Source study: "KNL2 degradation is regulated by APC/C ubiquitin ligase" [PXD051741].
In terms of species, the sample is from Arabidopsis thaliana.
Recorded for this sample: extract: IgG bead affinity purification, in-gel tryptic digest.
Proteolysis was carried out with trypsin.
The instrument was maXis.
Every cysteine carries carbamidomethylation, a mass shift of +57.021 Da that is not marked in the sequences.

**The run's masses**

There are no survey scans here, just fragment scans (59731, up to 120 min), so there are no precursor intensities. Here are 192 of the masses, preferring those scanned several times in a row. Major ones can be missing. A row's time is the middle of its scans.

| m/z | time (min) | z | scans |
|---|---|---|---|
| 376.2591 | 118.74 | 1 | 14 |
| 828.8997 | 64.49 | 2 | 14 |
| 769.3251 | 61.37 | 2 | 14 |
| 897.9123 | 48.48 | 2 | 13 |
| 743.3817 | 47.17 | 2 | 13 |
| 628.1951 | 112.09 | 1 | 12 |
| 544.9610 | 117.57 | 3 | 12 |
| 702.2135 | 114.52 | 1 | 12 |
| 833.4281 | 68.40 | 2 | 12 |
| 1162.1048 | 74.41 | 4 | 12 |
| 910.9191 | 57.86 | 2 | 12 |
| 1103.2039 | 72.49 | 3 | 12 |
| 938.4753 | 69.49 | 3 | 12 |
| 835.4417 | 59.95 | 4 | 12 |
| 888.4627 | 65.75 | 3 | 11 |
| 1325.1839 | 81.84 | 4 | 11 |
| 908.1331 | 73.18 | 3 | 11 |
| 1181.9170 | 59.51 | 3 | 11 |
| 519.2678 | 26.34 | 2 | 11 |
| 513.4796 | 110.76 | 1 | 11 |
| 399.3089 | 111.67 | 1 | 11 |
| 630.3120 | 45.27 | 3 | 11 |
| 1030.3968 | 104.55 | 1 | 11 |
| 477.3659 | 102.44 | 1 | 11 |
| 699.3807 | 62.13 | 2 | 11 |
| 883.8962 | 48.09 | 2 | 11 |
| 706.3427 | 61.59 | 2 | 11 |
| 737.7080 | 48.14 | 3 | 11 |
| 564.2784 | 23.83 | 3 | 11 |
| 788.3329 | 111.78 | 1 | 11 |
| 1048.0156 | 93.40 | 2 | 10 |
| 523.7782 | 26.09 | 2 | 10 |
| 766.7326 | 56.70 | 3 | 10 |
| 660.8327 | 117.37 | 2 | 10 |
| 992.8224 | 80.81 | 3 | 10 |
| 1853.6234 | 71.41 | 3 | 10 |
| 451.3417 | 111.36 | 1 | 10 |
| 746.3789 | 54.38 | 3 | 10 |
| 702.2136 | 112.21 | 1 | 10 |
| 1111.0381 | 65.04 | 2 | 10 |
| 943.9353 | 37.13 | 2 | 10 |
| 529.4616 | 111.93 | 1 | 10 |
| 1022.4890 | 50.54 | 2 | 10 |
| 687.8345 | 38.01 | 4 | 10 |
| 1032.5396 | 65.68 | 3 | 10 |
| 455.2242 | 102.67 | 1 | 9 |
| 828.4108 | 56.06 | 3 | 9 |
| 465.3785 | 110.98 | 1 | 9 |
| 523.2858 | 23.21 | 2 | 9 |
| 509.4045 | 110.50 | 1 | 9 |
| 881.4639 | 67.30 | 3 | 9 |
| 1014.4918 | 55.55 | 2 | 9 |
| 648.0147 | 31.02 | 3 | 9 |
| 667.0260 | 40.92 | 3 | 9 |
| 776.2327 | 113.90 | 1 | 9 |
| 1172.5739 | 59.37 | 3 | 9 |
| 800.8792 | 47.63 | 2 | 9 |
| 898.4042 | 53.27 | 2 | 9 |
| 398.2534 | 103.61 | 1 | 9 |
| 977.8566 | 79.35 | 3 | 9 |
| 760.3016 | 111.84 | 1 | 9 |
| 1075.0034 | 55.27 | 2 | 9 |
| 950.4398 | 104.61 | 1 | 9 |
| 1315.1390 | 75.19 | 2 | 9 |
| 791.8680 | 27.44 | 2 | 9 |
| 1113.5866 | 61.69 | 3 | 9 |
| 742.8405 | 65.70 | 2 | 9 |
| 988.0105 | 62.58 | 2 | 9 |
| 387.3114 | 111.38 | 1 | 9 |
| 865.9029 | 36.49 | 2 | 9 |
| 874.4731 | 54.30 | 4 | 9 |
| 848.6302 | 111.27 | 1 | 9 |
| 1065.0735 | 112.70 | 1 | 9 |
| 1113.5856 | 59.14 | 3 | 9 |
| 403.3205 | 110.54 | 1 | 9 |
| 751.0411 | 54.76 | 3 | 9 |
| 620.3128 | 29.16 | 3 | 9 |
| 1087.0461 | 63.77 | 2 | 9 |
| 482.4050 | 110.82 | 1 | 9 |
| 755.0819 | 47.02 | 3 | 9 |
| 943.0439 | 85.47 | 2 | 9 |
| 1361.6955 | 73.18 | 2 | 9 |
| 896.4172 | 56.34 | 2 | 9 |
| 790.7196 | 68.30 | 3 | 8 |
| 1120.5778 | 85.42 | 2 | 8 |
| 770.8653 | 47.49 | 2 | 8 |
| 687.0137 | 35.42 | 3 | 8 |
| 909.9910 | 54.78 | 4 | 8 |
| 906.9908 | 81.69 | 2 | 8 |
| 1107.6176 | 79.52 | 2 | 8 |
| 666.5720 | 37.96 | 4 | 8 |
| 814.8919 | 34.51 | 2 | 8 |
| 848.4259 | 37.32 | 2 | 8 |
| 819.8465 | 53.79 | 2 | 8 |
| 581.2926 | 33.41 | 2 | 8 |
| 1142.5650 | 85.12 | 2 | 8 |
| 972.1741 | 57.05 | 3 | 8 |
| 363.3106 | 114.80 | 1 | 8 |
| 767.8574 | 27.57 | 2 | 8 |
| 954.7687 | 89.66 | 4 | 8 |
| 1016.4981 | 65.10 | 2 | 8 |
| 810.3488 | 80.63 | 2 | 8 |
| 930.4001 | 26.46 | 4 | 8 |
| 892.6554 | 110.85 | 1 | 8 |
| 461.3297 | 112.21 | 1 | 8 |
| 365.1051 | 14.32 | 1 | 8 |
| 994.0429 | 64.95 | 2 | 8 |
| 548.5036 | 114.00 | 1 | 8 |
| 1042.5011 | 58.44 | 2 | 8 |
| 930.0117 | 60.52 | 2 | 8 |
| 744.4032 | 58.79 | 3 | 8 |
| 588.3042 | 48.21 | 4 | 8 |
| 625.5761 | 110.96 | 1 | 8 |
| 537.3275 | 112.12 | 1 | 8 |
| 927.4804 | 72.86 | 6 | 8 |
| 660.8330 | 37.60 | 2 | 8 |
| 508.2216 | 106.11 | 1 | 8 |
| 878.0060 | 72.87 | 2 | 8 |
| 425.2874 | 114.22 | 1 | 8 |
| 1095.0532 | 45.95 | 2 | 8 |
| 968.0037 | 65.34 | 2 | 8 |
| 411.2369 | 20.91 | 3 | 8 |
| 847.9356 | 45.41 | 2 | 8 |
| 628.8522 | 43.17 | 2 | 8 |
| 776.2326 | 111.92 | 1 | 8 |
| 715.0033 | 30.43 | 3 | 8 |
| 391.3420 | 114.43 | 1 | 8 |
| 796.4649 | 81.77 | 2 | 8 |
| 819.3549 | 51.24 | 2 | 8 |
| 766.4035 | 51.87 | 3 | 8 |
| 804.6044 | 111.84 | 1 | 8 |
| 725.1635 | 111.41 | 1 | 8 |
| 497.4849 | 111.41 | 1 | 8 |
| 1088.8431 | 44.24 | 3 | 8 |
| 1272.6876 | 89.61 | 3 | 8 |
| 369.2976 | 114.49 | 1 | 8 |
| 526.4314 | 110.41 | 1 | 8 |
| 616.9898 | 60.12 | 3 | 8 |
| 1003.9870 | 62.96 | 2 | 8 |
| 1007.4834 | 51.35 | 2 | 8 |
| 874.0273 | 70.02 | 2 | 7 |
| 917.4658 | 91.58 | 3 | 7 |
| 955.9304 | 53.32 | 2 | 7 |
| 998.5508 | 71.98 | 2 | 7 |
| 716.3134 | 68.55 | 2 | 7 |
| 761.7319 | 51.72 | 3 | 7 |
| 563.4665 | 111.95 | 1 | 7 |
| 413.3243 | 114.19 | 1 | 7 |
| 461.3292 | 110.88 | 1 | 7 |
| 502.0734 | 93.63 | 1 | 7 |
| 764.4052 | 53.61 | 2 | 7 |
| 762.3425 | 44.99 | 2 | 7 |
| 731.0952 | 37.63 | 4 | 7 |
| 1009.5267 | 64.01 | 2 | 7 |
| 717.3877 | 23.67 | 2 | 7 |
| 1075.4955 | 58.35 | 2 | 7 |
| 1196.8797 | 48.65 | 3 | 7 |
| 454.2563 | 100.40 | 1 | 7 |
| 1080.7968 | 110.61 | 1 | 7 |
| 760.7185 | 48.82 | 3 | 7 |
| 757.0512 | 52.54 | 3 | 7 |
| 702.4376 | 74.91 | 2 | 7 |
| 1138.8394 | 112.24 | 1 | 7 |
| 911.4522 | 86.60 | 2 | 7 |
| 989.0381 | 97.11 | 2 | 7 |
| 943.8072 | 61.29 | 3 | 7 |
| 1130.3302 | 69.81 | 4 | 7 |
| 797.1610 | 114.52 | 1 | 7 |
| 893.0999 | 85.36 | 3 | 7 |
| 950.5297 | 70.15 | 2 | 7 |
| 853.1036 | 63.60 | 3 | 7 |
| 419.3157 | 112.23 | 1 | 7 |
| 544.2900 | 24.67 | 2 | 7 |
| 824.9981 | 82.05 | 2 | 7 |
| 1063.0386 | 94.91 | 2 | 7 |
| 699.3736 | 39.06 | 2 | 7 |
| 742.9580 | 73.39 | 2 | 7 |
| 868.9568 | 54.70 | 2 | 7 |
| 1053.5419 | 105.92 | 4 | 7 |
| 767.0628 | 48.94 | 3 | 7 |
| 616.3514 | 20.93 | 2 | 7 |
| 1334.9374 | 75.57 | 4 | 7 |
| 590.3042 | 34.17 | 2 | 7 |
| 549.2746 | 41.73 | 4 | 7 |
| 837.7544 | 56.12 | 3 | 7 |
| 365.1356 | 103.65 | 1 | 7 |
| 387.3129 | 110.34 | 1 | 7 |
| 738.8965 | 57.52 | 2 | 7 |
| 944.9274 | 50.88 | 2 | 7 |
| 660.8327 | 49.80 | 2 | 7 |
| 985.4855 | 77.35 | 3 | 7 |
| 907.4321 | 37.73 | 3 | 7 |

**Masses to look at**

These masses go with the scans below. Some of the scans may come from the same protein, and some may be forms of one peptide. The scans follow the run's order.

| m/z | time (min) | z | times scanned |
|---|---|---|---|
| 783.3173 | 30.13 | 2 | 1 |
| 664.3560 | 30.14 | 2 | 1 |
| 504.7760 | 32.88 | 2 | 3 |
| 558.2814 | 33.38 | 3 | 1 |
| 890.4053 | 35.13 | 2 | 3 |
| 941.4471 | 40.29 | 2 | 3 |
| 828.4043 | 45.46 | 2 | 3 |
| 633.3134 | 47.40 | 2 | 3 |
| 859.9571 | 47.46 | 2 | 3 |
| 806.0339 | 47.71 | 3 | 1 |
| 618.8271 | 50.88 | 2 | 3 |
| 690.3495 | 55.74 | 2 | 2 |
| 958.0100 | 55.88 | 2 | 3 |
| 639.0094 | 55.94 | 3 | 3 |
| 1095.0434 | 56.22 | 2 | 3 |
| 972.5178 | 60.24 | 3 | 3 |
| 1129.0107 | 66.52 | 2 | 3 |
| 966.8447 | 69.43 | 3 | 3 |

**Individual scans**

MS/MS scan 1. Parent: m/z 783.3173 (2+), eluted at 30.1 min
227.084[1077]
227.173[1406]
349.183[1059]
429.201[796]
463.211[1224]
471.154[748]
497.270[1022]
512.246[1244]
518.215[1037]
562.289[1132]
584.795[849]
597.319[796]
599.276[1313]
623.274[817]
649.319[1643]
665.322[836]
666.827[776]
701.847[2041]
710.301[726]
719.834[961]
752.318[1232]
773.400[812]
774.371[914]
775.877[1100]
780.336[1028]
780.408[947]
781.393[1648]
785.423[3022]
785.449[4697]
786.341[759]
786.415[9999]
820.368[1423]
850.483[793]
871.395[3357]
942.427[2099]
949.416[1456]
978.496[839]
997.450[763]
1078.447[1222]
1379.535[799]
Fragment matches: y4 463.211; y5 562.289; y7 820.368; y8 949.416; y9 1078.447; y12 1379.535
Ranking:
- WGDEEEEEVDNSK, very likely, 90%

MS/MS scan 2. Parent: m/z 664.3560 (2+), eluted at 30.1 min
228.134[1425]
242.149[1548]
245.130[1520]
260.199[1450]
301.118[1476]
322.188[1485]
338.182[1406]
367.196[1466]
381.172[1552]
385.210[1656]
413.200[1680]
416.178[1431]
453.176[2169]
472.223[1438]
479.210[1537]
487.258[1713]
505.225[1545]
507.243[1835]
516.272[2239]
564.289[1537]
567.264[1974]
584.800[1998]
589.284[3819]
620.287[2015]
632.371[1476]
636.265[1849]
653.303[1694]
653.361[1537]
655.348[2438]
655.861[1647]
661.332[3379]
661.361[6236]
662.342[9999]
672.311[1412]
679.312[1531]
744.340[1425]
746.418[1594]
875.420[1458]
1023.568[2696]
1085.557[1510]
Fragment matches: y2 260.199; y5 632.371; y6 746.418; y9-17 1085.557; b5-18 564.289; b6-17 679.312; precursor-18(2+) 655.348
Ranking:
- QPVQENQMLIK, very likely, 90%

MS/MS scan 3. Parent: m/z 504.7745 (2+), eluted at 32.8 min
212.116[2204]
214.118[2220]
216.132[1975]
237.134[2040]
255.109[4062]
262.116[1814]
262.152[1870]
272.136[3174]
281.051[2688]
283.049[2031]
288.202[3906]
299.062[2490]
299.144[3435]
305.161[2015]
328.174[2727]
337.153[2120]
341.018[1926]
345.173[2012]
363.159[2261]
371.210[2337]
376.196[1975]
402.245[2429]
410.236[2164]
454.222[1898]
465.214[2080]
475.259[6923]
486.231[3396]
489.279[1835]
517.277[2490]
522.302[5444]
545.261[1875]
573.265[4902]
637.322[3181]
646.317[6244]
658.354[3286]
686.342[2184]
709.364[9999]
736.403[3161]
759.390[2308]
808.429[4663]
Fragment matches: y4 522.302; y5 637.322; y6 736.403; b2 272.136; b3 371.210; b4 486.231; b5 573.265; b6 686.342; y2-17 305.161; b2-17 255.109; a6 658.354
Ranking:
- DRVDSLFR picked at isotope +1, very likely, 90%

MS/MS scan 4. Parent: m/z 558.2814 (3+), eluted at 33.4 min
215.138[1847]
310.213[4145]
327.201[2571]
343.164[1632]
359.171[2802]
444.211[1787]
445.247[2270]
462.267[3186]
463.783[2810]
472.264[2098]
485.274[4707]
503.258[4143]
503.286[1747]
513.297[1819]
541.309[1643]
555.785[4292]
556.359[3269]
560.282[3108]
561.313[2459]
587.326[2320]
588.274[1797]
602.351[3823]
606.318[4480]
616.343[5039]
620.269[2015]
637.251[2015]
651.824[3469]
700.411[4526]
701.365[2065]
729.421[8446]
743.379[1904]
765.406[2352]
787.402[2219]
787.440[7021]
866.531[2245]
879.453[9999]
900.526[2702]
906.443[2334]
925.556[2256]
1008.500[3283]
Fragment matches: y6 606.318; y7 743.379; y8 906.443; y12(2+) 651.824
Ranking:
- QEIPGLEYHSSTVGR, very likely, 90%
Probably mixed in: VNLSLAAAQAR (2+, m/z 557.32): b3 327.201; y6 587.326; y7 700.411; y8 787.440; y9 900.526

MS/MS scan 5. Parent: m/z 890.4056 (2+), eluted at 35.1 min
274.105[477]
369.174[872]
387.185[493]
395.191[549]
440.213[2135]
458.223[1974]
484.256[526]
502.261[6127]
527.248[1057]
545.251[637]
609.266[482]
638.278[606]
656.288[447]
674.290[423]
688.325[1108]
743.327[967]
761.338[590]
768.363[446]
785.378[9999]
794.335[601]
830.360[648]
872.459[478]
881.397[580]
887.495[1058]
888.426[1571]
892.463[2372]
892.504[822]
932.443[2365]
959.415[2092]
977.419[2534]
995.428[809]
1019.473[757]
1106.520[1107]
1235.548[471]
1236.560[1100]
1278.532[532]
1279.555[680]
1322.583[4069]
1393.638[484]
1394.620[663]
Fragment matches: y5 502.261; y7 688.325; y8 785.378; y9 932.443; y10 1019.473; y11 1106.520; y12 1235.548; y13 1322.583; y14 1393.638; b3 274.105; b4 387.185; b5 458.223; b6 545.251; b7 674.290; b8 761.338; b10 995.428; b13 1278.532; y5-18 484.256; y12-18(2+) 609.266; b4-18 369.174; b5-18 440.213; b6-18 527.248; b7-18 656.288; b8-18 743.327; b9-18 830.360; b10-18 977.419; precursor-18(2+) 881.397
Ranking:
- EGSLASESSFPGEPSGNK, near certain, 99%

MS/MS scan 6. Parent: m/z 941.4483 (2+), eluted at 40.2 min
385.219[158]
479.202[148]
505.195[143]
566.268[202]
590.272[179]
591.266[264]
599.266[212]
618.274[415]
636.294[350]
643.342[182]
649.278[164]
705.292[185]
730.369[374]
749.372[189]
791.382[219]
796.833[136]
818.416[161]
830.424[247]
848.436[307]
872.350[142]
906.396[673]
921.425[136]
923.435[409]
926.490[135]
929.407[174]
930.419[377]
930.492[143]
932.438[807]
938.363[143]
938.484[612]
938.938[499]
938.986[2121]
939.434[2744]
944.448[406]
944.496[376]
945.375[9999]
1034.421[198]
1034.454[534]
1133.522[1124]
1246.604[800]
Fragment matches: y3 385.219; y7 906.396; y8 1034.454; y9 1133.522; y10 1246.604; b6 749.372; b7 848.436; b4-18 505.195; b5-18 618.274; b7-18 830.424; precursor-18(2+) 932.438
Ranking:
- EYETLLVQDYNEHTK, very likely, 90%

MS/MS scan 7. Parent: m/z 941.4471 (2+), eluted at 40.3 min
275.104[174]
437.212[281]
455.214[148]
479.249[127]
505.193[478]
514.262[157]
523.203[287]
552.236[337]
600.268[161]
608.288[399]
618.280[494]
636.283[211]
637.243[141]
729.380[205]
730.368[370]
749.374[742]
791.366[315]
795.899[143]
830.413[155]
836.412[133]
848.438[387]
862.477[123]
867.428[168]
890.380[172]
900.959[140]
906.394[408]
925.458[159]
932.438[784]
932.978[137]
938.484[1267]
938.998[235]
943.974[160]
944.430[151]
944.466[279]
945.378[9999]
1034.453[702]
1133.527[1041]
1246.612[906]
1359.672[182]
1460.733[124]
Same precursor as scan 6 and at about the same time. The peaks in common include scan 6's b6, b7, y7, y8, y9 and y10.
Fragment matches: y4 514.262; y6 791.366; y7 906.394; y8 1034.453; y9 1133.527; y10 1246.612; y11 1359.672; y12 1460.733; b4 523.203; b5 636.283; b6 749.374; b7 848.438; b2-18 275.104; b4-18 505.193; b5-18 618.280; a5 608.288; precursor-18(2+) 932.438
Ranking:
- EYETLLVQDYNEHTK, near certain, 99%

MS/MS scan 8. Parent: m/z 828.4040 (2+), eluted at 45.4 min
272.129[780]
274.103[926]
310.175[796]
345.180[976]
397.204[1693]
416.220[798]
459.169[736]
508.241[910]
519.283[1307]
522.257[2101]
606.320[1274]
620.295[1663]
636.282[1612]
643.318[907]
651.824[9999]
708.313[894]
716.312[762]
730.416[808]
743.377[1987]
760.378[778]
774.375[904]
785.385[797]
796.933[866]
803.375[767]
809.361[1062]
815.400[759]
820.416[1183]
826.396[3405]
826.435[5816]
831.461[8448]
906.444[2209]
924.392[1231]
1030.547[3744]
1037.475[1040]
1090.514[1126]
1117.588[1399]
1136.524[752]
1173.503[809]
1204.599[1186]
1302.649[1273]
Compared with scan 4, this peptide measures about 17.03 Da lighter. The peaks in common include that scan's y6, y7, y8 and y12(2+).
Fragment matches: y5 519.283; y6 606.320; y7 743.377; y8 906.444; y12 1302.649; y12(2+) 651.824; b5 508.241; y12-17(2+) 643.318
Ranking:
- (pyro)-QEIPGLEYHSSTVGR, very likely, 90%

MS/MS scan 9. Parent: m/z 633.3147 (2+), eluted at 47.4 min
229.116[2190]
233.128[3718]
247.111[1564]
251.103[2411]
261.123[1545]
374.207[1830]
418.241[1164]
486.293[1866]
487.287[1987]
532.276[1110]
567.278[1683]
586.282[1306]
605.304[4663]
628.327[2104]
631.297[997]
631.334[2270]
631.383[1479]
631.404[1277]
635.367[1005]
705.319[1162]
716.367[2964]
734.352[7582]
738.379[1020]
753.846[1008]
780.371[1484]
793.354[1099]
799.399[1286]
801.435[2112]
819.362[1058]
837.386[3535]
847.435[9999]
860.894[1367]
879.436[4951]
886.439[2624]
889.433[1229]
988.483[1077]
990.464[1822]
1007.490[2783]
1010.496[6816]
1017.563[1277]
Fragment matches: y5 605.304; y6 734.352; y7 847.435; y8 1010.496; b5 532.276; int PYL 374.207
Ranking:
- GTPYLEAMIDR, very likely, 90%

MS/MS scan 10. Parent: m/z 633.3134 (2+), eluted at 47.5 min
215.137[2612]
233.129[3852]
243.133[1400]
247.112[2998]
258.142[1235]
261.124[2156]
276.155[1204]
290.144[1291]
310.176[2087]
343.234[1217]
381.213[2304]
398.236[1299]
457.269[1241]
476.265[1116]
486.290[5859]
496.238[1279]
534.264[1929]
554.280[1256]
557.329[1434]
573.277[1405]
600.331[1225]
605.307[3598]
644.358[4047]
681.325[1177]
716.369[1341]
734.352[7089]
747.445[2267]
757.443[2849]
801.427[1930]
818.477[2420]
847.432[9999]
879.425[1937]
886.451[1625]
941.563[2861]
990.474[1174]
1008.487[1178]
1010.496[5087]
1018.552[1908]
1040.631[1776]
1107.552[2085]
The same precursor as scan 9 and at about the same time. Shared peaks include that scan's y5, y6, y7 and y8.
Fragment matches: y2 290.144; y4 534.264; y5 605.307; y6 734.352; y7 847.432; y8 1010.496; y9 1107.552; y9(2+) 554.280
Ranking:
- GTPYLEAMIDR, near certain, 99%

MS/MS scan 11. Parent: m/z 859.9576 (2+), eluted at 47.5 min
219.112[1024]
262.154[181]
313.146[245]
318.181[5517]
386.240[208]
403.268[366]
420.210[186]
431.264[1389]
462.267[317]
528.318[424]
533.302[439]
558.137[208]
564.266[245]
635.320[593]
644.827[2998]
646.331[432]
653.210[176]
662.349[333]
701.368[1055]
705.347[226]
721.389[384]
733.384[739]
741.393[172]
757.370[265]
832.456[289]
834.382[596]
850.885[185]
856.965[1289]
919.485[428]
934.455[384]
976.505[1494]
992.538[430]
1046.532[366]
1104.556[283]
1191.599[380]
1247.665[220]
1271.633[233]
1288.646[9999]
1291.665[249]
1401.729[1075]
Fragment matches: y2 262.154; y4 462.267; y5 533.302; y6 662.349; y7 733.384; y8 832.456; y9 919.485; y10 976.505; y11 1104.556; y12 1191.599; y13 1288.646; y13(2+) 644.827; y14 1401.729; y14(2+) 701.368; b2 219.112; b3 318.181; b4 431.264; b5 528.318; y13-17 1271.633; a4 403.268
Ranking:
- AFVLPSQGSVAEASLSR, near certain, 99%

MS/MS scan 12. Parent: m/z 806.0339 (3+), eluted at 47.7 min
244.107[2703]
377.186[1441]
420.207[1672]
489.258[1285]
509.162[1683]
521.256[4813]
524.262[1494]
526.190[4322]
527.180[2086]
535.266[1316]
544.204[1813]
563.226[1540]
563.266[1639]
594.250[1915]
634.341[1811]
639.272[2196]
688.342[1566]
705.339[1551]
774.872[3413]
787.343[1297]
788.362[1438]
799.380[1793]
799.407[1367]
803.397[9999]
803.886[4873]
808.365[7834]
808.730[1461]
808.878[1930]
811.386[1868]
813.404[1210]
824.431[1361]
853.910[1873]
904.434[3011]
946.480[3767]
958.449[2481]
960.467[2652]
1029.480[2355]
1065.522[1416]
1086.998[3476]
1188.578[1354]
Fragment matches: y13(2+) 774.872; y15(2+) 853.910; y16(2+) 904.434; y18(2+) 1029.480; y19(2+) 1086.998; b2 244.107
Ranking:
- GWDSYTSAPQNVGLFNECDKK, very likely, 90%

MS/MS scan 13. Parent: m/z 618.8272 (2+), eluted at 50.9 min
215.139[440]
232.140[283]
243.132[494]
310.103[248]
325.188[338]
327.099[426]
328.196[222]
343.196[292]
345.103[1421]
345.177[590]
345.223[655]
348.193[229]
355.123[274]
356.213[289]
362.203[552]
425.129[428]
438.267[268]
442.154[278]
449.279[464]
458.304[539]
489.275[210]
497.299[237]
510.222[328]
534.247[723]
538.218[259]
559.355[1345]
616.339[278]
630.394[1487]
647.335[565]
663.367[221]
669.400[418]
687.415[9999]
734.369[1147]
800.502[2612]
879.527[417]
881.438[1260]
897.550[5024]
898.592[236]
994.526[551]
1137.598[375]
Fragment matches: y3 362.203; y5 534.247; y6 647.335; y7 734.369; y8 881.438; y9 994.526; b2 243.132; b3 356.213; y3-17 345.177; a2 215.139
Ranking:
- LEIFSLGDQSK, near certain, 99%

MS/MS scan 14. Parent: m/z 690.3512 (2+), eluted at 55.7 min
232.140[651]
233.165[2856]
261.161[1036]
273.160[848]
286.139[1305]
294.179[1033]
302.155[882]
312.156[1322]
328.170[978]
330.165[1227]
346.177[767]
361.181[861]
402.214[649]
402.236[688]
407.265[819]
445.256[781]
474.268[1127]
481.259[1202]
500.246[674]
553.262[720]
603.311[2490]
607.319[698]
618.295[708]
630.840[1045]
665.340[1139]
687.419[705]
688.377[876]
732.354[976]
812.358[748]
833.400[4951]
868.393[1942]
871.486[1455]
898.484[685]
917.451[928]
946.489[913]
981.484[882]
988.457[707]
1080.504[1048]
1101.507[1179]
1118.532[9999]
Fragment matches: y2 232.140; y3 361.181; y4 474.268; y5 603.311; y6 732.354; y7 833.400; y8 946.489; y10 1118.532; b2 261.161; y10-17 1101.507; a2 233.165; int LN(deam)G 286.139
Ranking:
- FLN(deam)GLTEELEGR picked at isotope +1, very likely, 90%

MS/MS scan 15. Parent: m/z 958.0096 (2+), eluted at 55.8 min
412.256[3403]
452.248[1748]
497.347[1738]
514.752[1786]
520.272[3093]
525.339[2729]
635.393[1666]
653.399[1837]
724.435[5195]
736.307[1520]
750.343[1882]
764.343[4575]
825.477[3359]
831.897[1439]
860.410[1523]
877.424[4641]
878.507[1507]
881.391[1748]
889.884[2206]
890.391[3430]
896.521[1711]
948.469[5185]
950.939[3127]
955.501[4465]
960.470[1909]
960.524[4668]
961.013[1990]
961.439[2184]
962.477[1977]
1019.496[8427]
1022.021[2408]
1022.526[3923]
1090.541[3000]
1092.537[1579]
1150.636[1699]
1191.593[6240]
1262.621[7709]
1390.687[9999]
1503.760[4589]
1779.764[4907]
Fragment matches: y5 520.272; y7 764.343; y8 877.424; y9 948.469; y10 1019.496; y11 1090.541; y12 1191.593; y13 1262.621; y15 1390.687; y16 1503.760; b4 412.256; b5 525.339; b7 653.399; b8 724.435; b9 825.477; b10 896.521; y8-17 860.410; b7-18 635.393; b10-18 878.507; a5 497.347
Ranking:
- GIIQLGAATAAALDESQSAK, near certain, 99%

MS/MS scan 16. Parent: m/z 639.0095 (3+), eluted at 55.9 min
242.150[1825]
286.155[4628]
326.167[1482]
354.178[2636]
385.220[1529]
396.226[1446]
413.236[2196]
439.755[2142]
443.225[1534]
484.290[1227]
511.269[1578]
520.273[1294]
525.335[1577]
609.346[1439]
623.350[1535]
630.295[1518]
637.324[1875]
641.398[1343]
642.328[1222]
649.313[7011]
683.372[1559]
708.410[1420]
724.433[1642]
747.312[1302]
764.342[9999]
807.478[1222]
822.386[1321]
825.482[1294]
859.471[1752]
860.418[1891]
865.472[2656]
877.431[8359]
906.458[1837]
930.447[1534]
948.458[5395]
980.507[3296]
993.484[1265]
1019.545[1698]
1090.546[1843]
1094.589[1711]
Same neutral mass as scan 15, in a different charge state and at about the same time. The peaks in common include that scan's b5, b8, b9, y5, y7, y8, y9 and y11.
Fragment matches: y5 520.273; y6 649.313; y7 764.342; y8 877.431; y9 948.458; y11 1090.546; b5 525.335; b8 724.433; b9 825.482; y7-17 747.312; y9-18 930.447; b9-18 807.478; int IQ 242.150
Ranking:
- GIIQLGAATAAALDESQSAK, very likely, 90%

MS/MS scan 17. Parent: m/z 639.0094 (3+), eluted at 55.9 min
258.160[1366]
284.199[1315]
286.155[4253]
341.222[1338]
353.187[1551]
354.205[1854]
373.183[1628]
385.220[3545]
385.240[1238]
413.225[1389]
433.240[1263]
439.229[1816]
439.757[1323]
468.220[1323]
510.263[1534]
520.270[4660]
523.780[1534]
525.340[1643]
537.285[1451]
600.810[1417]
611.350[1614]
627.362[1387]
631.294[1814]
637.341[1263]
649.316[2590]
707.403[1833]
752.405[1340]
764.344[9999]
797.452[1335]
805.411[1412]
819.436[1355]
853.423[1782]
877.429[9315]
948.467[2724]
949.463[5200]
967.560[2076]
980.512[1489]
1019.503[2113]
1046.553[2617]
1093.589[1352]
The same precursor as scan 16 and at about the same time. Shared peaks include scan 16's b5, y5, y6, y7, y8 and y9.
Fragment matches: y4 433.240; y5 520.270; y6 649.316; y7 764.344; y8 877.429; y9 948.467; y10 1019.503; b3 284.199; b5 525.340; b11 967.560
Ranking:
- GIIQLGAATAAALDESQSAK, very likely, 90%

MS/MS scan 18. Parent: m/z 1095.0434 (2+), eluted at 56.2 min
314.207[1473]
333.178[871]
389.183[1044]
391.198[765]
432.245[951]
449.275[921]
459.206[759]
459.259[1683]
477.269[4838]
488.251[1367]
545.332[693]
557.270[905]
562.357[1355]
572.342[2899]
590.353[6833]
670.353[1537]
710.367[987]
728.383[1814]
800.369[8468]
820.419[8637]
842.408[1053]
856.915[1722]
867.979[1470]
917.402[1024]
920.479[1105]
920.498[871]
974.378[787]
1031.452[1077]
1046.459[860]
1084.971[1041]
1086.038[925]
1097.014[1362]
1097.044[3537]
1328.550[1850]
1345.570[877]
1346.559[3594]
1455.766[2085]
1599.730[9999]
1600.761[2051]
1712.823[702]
Fragment matches: nothing assigned
Ranking: no peptide assigned

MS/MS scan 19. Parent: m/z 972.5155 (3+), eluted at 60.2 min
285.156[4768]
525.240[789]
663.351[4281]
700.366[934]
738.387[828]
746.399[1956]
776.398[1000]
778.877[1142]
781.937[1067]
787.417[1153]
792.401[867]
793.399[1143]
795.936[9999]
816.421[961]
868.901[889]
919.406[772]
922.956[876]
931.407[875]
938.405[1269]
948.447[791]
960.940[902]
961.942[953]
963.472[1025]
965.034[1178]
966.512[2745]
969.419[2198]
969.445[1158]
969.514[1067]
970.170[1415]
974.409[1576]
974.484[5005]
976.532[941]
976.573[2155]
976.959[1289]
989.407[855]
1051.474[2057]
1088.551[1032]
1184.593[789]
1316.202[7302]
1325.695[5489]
Fragment matches: y12 1325.695; y12(2+) 663.351; y24(2+) 1316.202; b3 285.156; b14(2+) 746.399; b15(2+) 795.936; b15-17(2+) 787.417; precursor-18(3+) 966.512
Ranking:
- QGVPSINRPSLDVQVPLGELLNEEPSK, toss-up, 60%
- something unlisted, toss-up, 40%

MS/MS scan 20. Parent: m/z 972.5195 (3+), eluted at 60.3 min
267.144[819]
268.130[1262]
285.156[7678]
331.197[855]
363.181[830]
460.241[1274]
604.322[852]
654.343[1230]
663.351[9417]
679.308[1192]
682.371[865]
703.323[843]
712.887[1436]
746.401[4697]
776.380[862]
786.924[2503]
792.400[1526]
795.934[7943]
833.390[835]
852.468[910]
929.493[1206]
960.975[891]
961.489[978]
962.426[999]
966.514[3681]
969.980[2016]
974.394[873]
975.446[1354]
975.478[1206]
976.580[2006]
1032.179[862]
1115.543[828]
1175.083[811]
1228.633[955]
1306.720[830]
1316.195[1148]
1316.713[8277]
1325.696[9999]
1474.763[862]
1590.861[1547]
Fragment matches: y3 331.197; y4 460.241; y6 703.323; y8 929.493; y11 1228.633; y12 1325.696; y12(2+) 663.351; y13(2+) 712.887; y24(2+) 1316.195; b3 285.156; b8 852.468; b13(2+) 682.371; b14(2+) 746.401; b15 1590.861; b15(2+) 795.934; y12-18(2+) 654.343; b3-18 267.144; b3-17 268.130; b14-17 1474.763; b15-18(2+) 786.924; precursor-18(3+) 966.514
Ranking:
- QGVPSINRPSLDVQVPLGELLNEEPSK, very likely, 90%

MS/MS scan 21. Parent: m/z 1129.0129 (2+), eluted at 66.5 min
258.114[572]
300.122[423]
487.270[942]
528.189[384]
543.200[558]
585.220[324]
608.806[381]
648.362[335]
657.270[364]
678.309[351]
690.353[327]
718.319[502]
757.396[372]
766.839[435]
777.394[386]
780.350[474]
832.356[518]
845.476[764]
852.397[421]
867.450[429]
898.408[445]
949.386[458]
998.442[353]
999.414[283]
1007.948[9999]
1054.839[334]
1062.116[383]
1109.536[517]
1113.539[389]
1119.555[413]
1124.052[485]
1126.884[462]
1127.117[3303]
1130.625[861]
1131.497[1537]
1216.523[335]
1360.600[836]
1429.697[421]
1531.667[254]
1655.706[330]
Fragment matches: y4 487.270; y7 832.356; y10 1131.497; y18(2+) 1007.948; b6 657.270; b8 898.408; b15 1655.706; y9-18 998.442; y18-17(2+) 999.414; int PSD 300.122
Ranking:
- EIPSDDQLDIDALDDDPWGK, very likely, 90%

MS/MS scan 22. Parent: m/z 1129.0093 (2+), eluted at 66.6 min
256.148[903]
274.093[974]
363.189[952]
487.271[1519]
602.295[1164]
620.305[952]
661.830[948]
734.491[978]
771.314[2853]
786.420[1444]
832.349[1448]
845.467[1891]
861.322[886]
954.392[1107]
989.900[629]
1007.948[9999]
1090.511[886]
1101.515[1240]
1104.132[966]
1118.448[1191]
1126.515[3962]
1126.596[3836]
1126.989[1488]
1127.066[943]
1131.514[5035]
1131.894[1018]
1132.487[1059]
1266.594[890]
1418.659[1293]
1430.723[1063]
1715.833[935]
The same precursor as scan 21 and at about the same time. The peaks in common include scan 21's y4, y7, y10 and y18(2+).
Fragment matches: y4 487.271; y5 602.295; y7 832.349; y10 1131.514; y18(2+) 1007.948; b10 1126.515
Ranking:
- EIPSDDQLDIDALDDDPWGK, very likely, 90%

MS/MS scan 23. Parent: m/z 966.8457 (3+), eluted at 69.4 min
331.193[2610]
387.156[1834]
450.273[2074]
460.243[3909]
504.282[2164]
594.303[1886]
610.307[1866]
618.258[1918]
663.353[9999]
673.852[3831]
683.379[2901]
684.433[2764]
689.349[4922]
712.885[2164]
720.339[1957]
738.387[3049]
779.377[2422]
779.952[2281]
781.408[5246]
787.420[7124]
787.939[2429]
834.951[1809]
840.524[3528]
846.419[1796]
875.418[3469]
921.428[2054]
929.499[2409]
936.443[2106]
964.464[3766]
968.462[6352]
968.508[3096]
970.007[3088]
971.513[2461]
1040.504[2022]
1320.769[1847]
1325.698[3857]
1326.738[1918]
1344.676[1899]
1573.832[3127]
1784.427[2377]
Compared with scan 20, this peptide measures about 17.02 Da lighter. The peaks in common include that scan's y3, y4, y8, y12, y12(2+) and y13(2+). Shifted by that mass, divided by the ion's charge: that scan's b13(2+) to 673.852, b15 to 1573.832, b15(2+) to 787.420.
Fragment matches: y3 331.193; y4 460.243; y8 929.499; y12 1325.698; y12(2+) 663.353; y13(2+) 712.885; b13(2+) 673.852; b15 1573.832; b15(2+) 787.420
Ranking:
- (pyro)-QGVPSINRPSLDVQVPLGELLNEEPSK, toss-up, 60%
- something unlisted, toss-up, 40%

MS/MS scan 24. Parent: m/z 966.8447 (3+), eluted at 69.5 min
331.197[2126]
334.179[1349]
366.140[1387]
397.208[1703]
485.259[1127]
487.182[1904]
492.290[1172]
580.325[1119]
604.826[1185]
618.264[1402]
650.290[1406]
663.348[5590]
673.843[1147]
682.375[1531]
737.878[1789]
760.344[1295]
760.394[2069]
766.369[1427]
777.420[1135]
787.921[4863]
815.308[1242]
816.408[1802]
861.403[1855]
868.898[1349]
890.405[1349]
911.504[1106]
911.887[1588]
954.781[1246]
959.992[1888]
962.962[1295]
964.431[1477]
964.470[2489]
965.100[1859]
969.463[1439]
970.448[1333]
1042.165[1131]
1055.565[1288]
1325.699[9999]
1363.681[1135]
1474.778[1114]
Relative to scan 20, the neutral mass is about 17.02 Da lighter. Recurring here: scan 20's y3, y12 and y12(2+). Shifted by that mass, divided by the ion's charge: scan 20's b14(2+) to 737.878.
Fragment matches: y3 331.197; y7 816.408; y12 1325.699; y12(2+) 663.348; b14 1474.778; b14(2+) 737.878; int PLGE 397.208
Ranking:
- (pyro)-QGVPSINRPSLDVQVPLGELLNEEPSK, toss-up, 60%
- something unlisted, toss-up, 40%

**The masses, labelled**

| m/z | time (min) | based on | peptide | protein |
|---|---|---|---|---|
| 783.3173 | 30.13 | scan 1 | WGDEEEEEVDNSK | MIP3 |
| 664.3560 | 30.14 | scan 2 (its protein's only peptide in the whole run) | QPVQENQMLIK | NUP85 (rests on one peptide) |
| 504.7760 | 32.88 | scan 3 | DRVDSLFR picked at isotope +1 | MIP3 |
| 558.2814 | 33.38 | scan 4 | QEIPGLEYHSSTVGR | MIP3 |
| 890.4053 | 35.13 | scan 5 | EGSLASESSFPGEPSGNK | MIP3 |
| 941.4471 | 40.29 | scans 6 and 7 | EYETLLVQDYNEHTK | MIP3 |
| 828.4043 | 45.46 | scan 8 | (pyro)-QEIPGLEYHSSTVGR | MIP3 |
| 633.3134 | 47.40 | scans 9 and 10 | GTPYLEAMIDR | MIP3 |
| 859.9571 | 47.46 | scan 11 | AFVLPSQGSVAEASLSR | MIP3 |
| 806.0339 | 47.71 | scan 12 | GWDSYTSAPQNVGLFNECDKK | MIP3 |
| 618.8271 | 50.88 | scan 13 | LEIFSLGDQSK | MIP3 |
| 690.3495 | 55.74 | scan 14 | FLN(deam)GLTEELEGR picked at isotope +1 | MIP3 |
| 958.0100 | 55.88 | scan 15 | GIIQLGAATAAALDESQSAK | MIP3 |
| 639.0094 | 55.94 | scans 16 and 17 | GIIQLGAATAAALDESQSAK | MIP3 |
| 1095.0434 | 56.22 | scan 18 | no label | - |
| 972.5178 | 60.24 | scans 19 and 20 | QGVPSINRPSLDVQVPLGELLNEEPSK | MIP3 |
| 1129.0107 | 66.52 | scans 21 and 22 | EIPSDDQLDIDALDDDPWGK | MIP3 |
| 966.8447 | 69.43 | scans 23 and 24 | (pyro)-QGVPSINRPSLDVQVPLGELLNEEPSK (uncertain) | MIP3, if the peptide is right |

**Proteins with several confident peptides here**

- Scans 1, 3, 4, 5, 6, 7, 8, 9, 10, 11, 12, 13, 14, 15, 16, 17, 20, 21 and 22: 13 peptides of Sec1 family domain-containing protein MIP3 (MIP3, F4IP69). These scans cover residues 132-146, 205-221, 267-277, 342-368, 384-404, 425-435, 492-511, 621-632, 643-675, 691-698, 715-732 and 746-760 of its 838 residues. Scans 19, 23 and 24 may belong here too.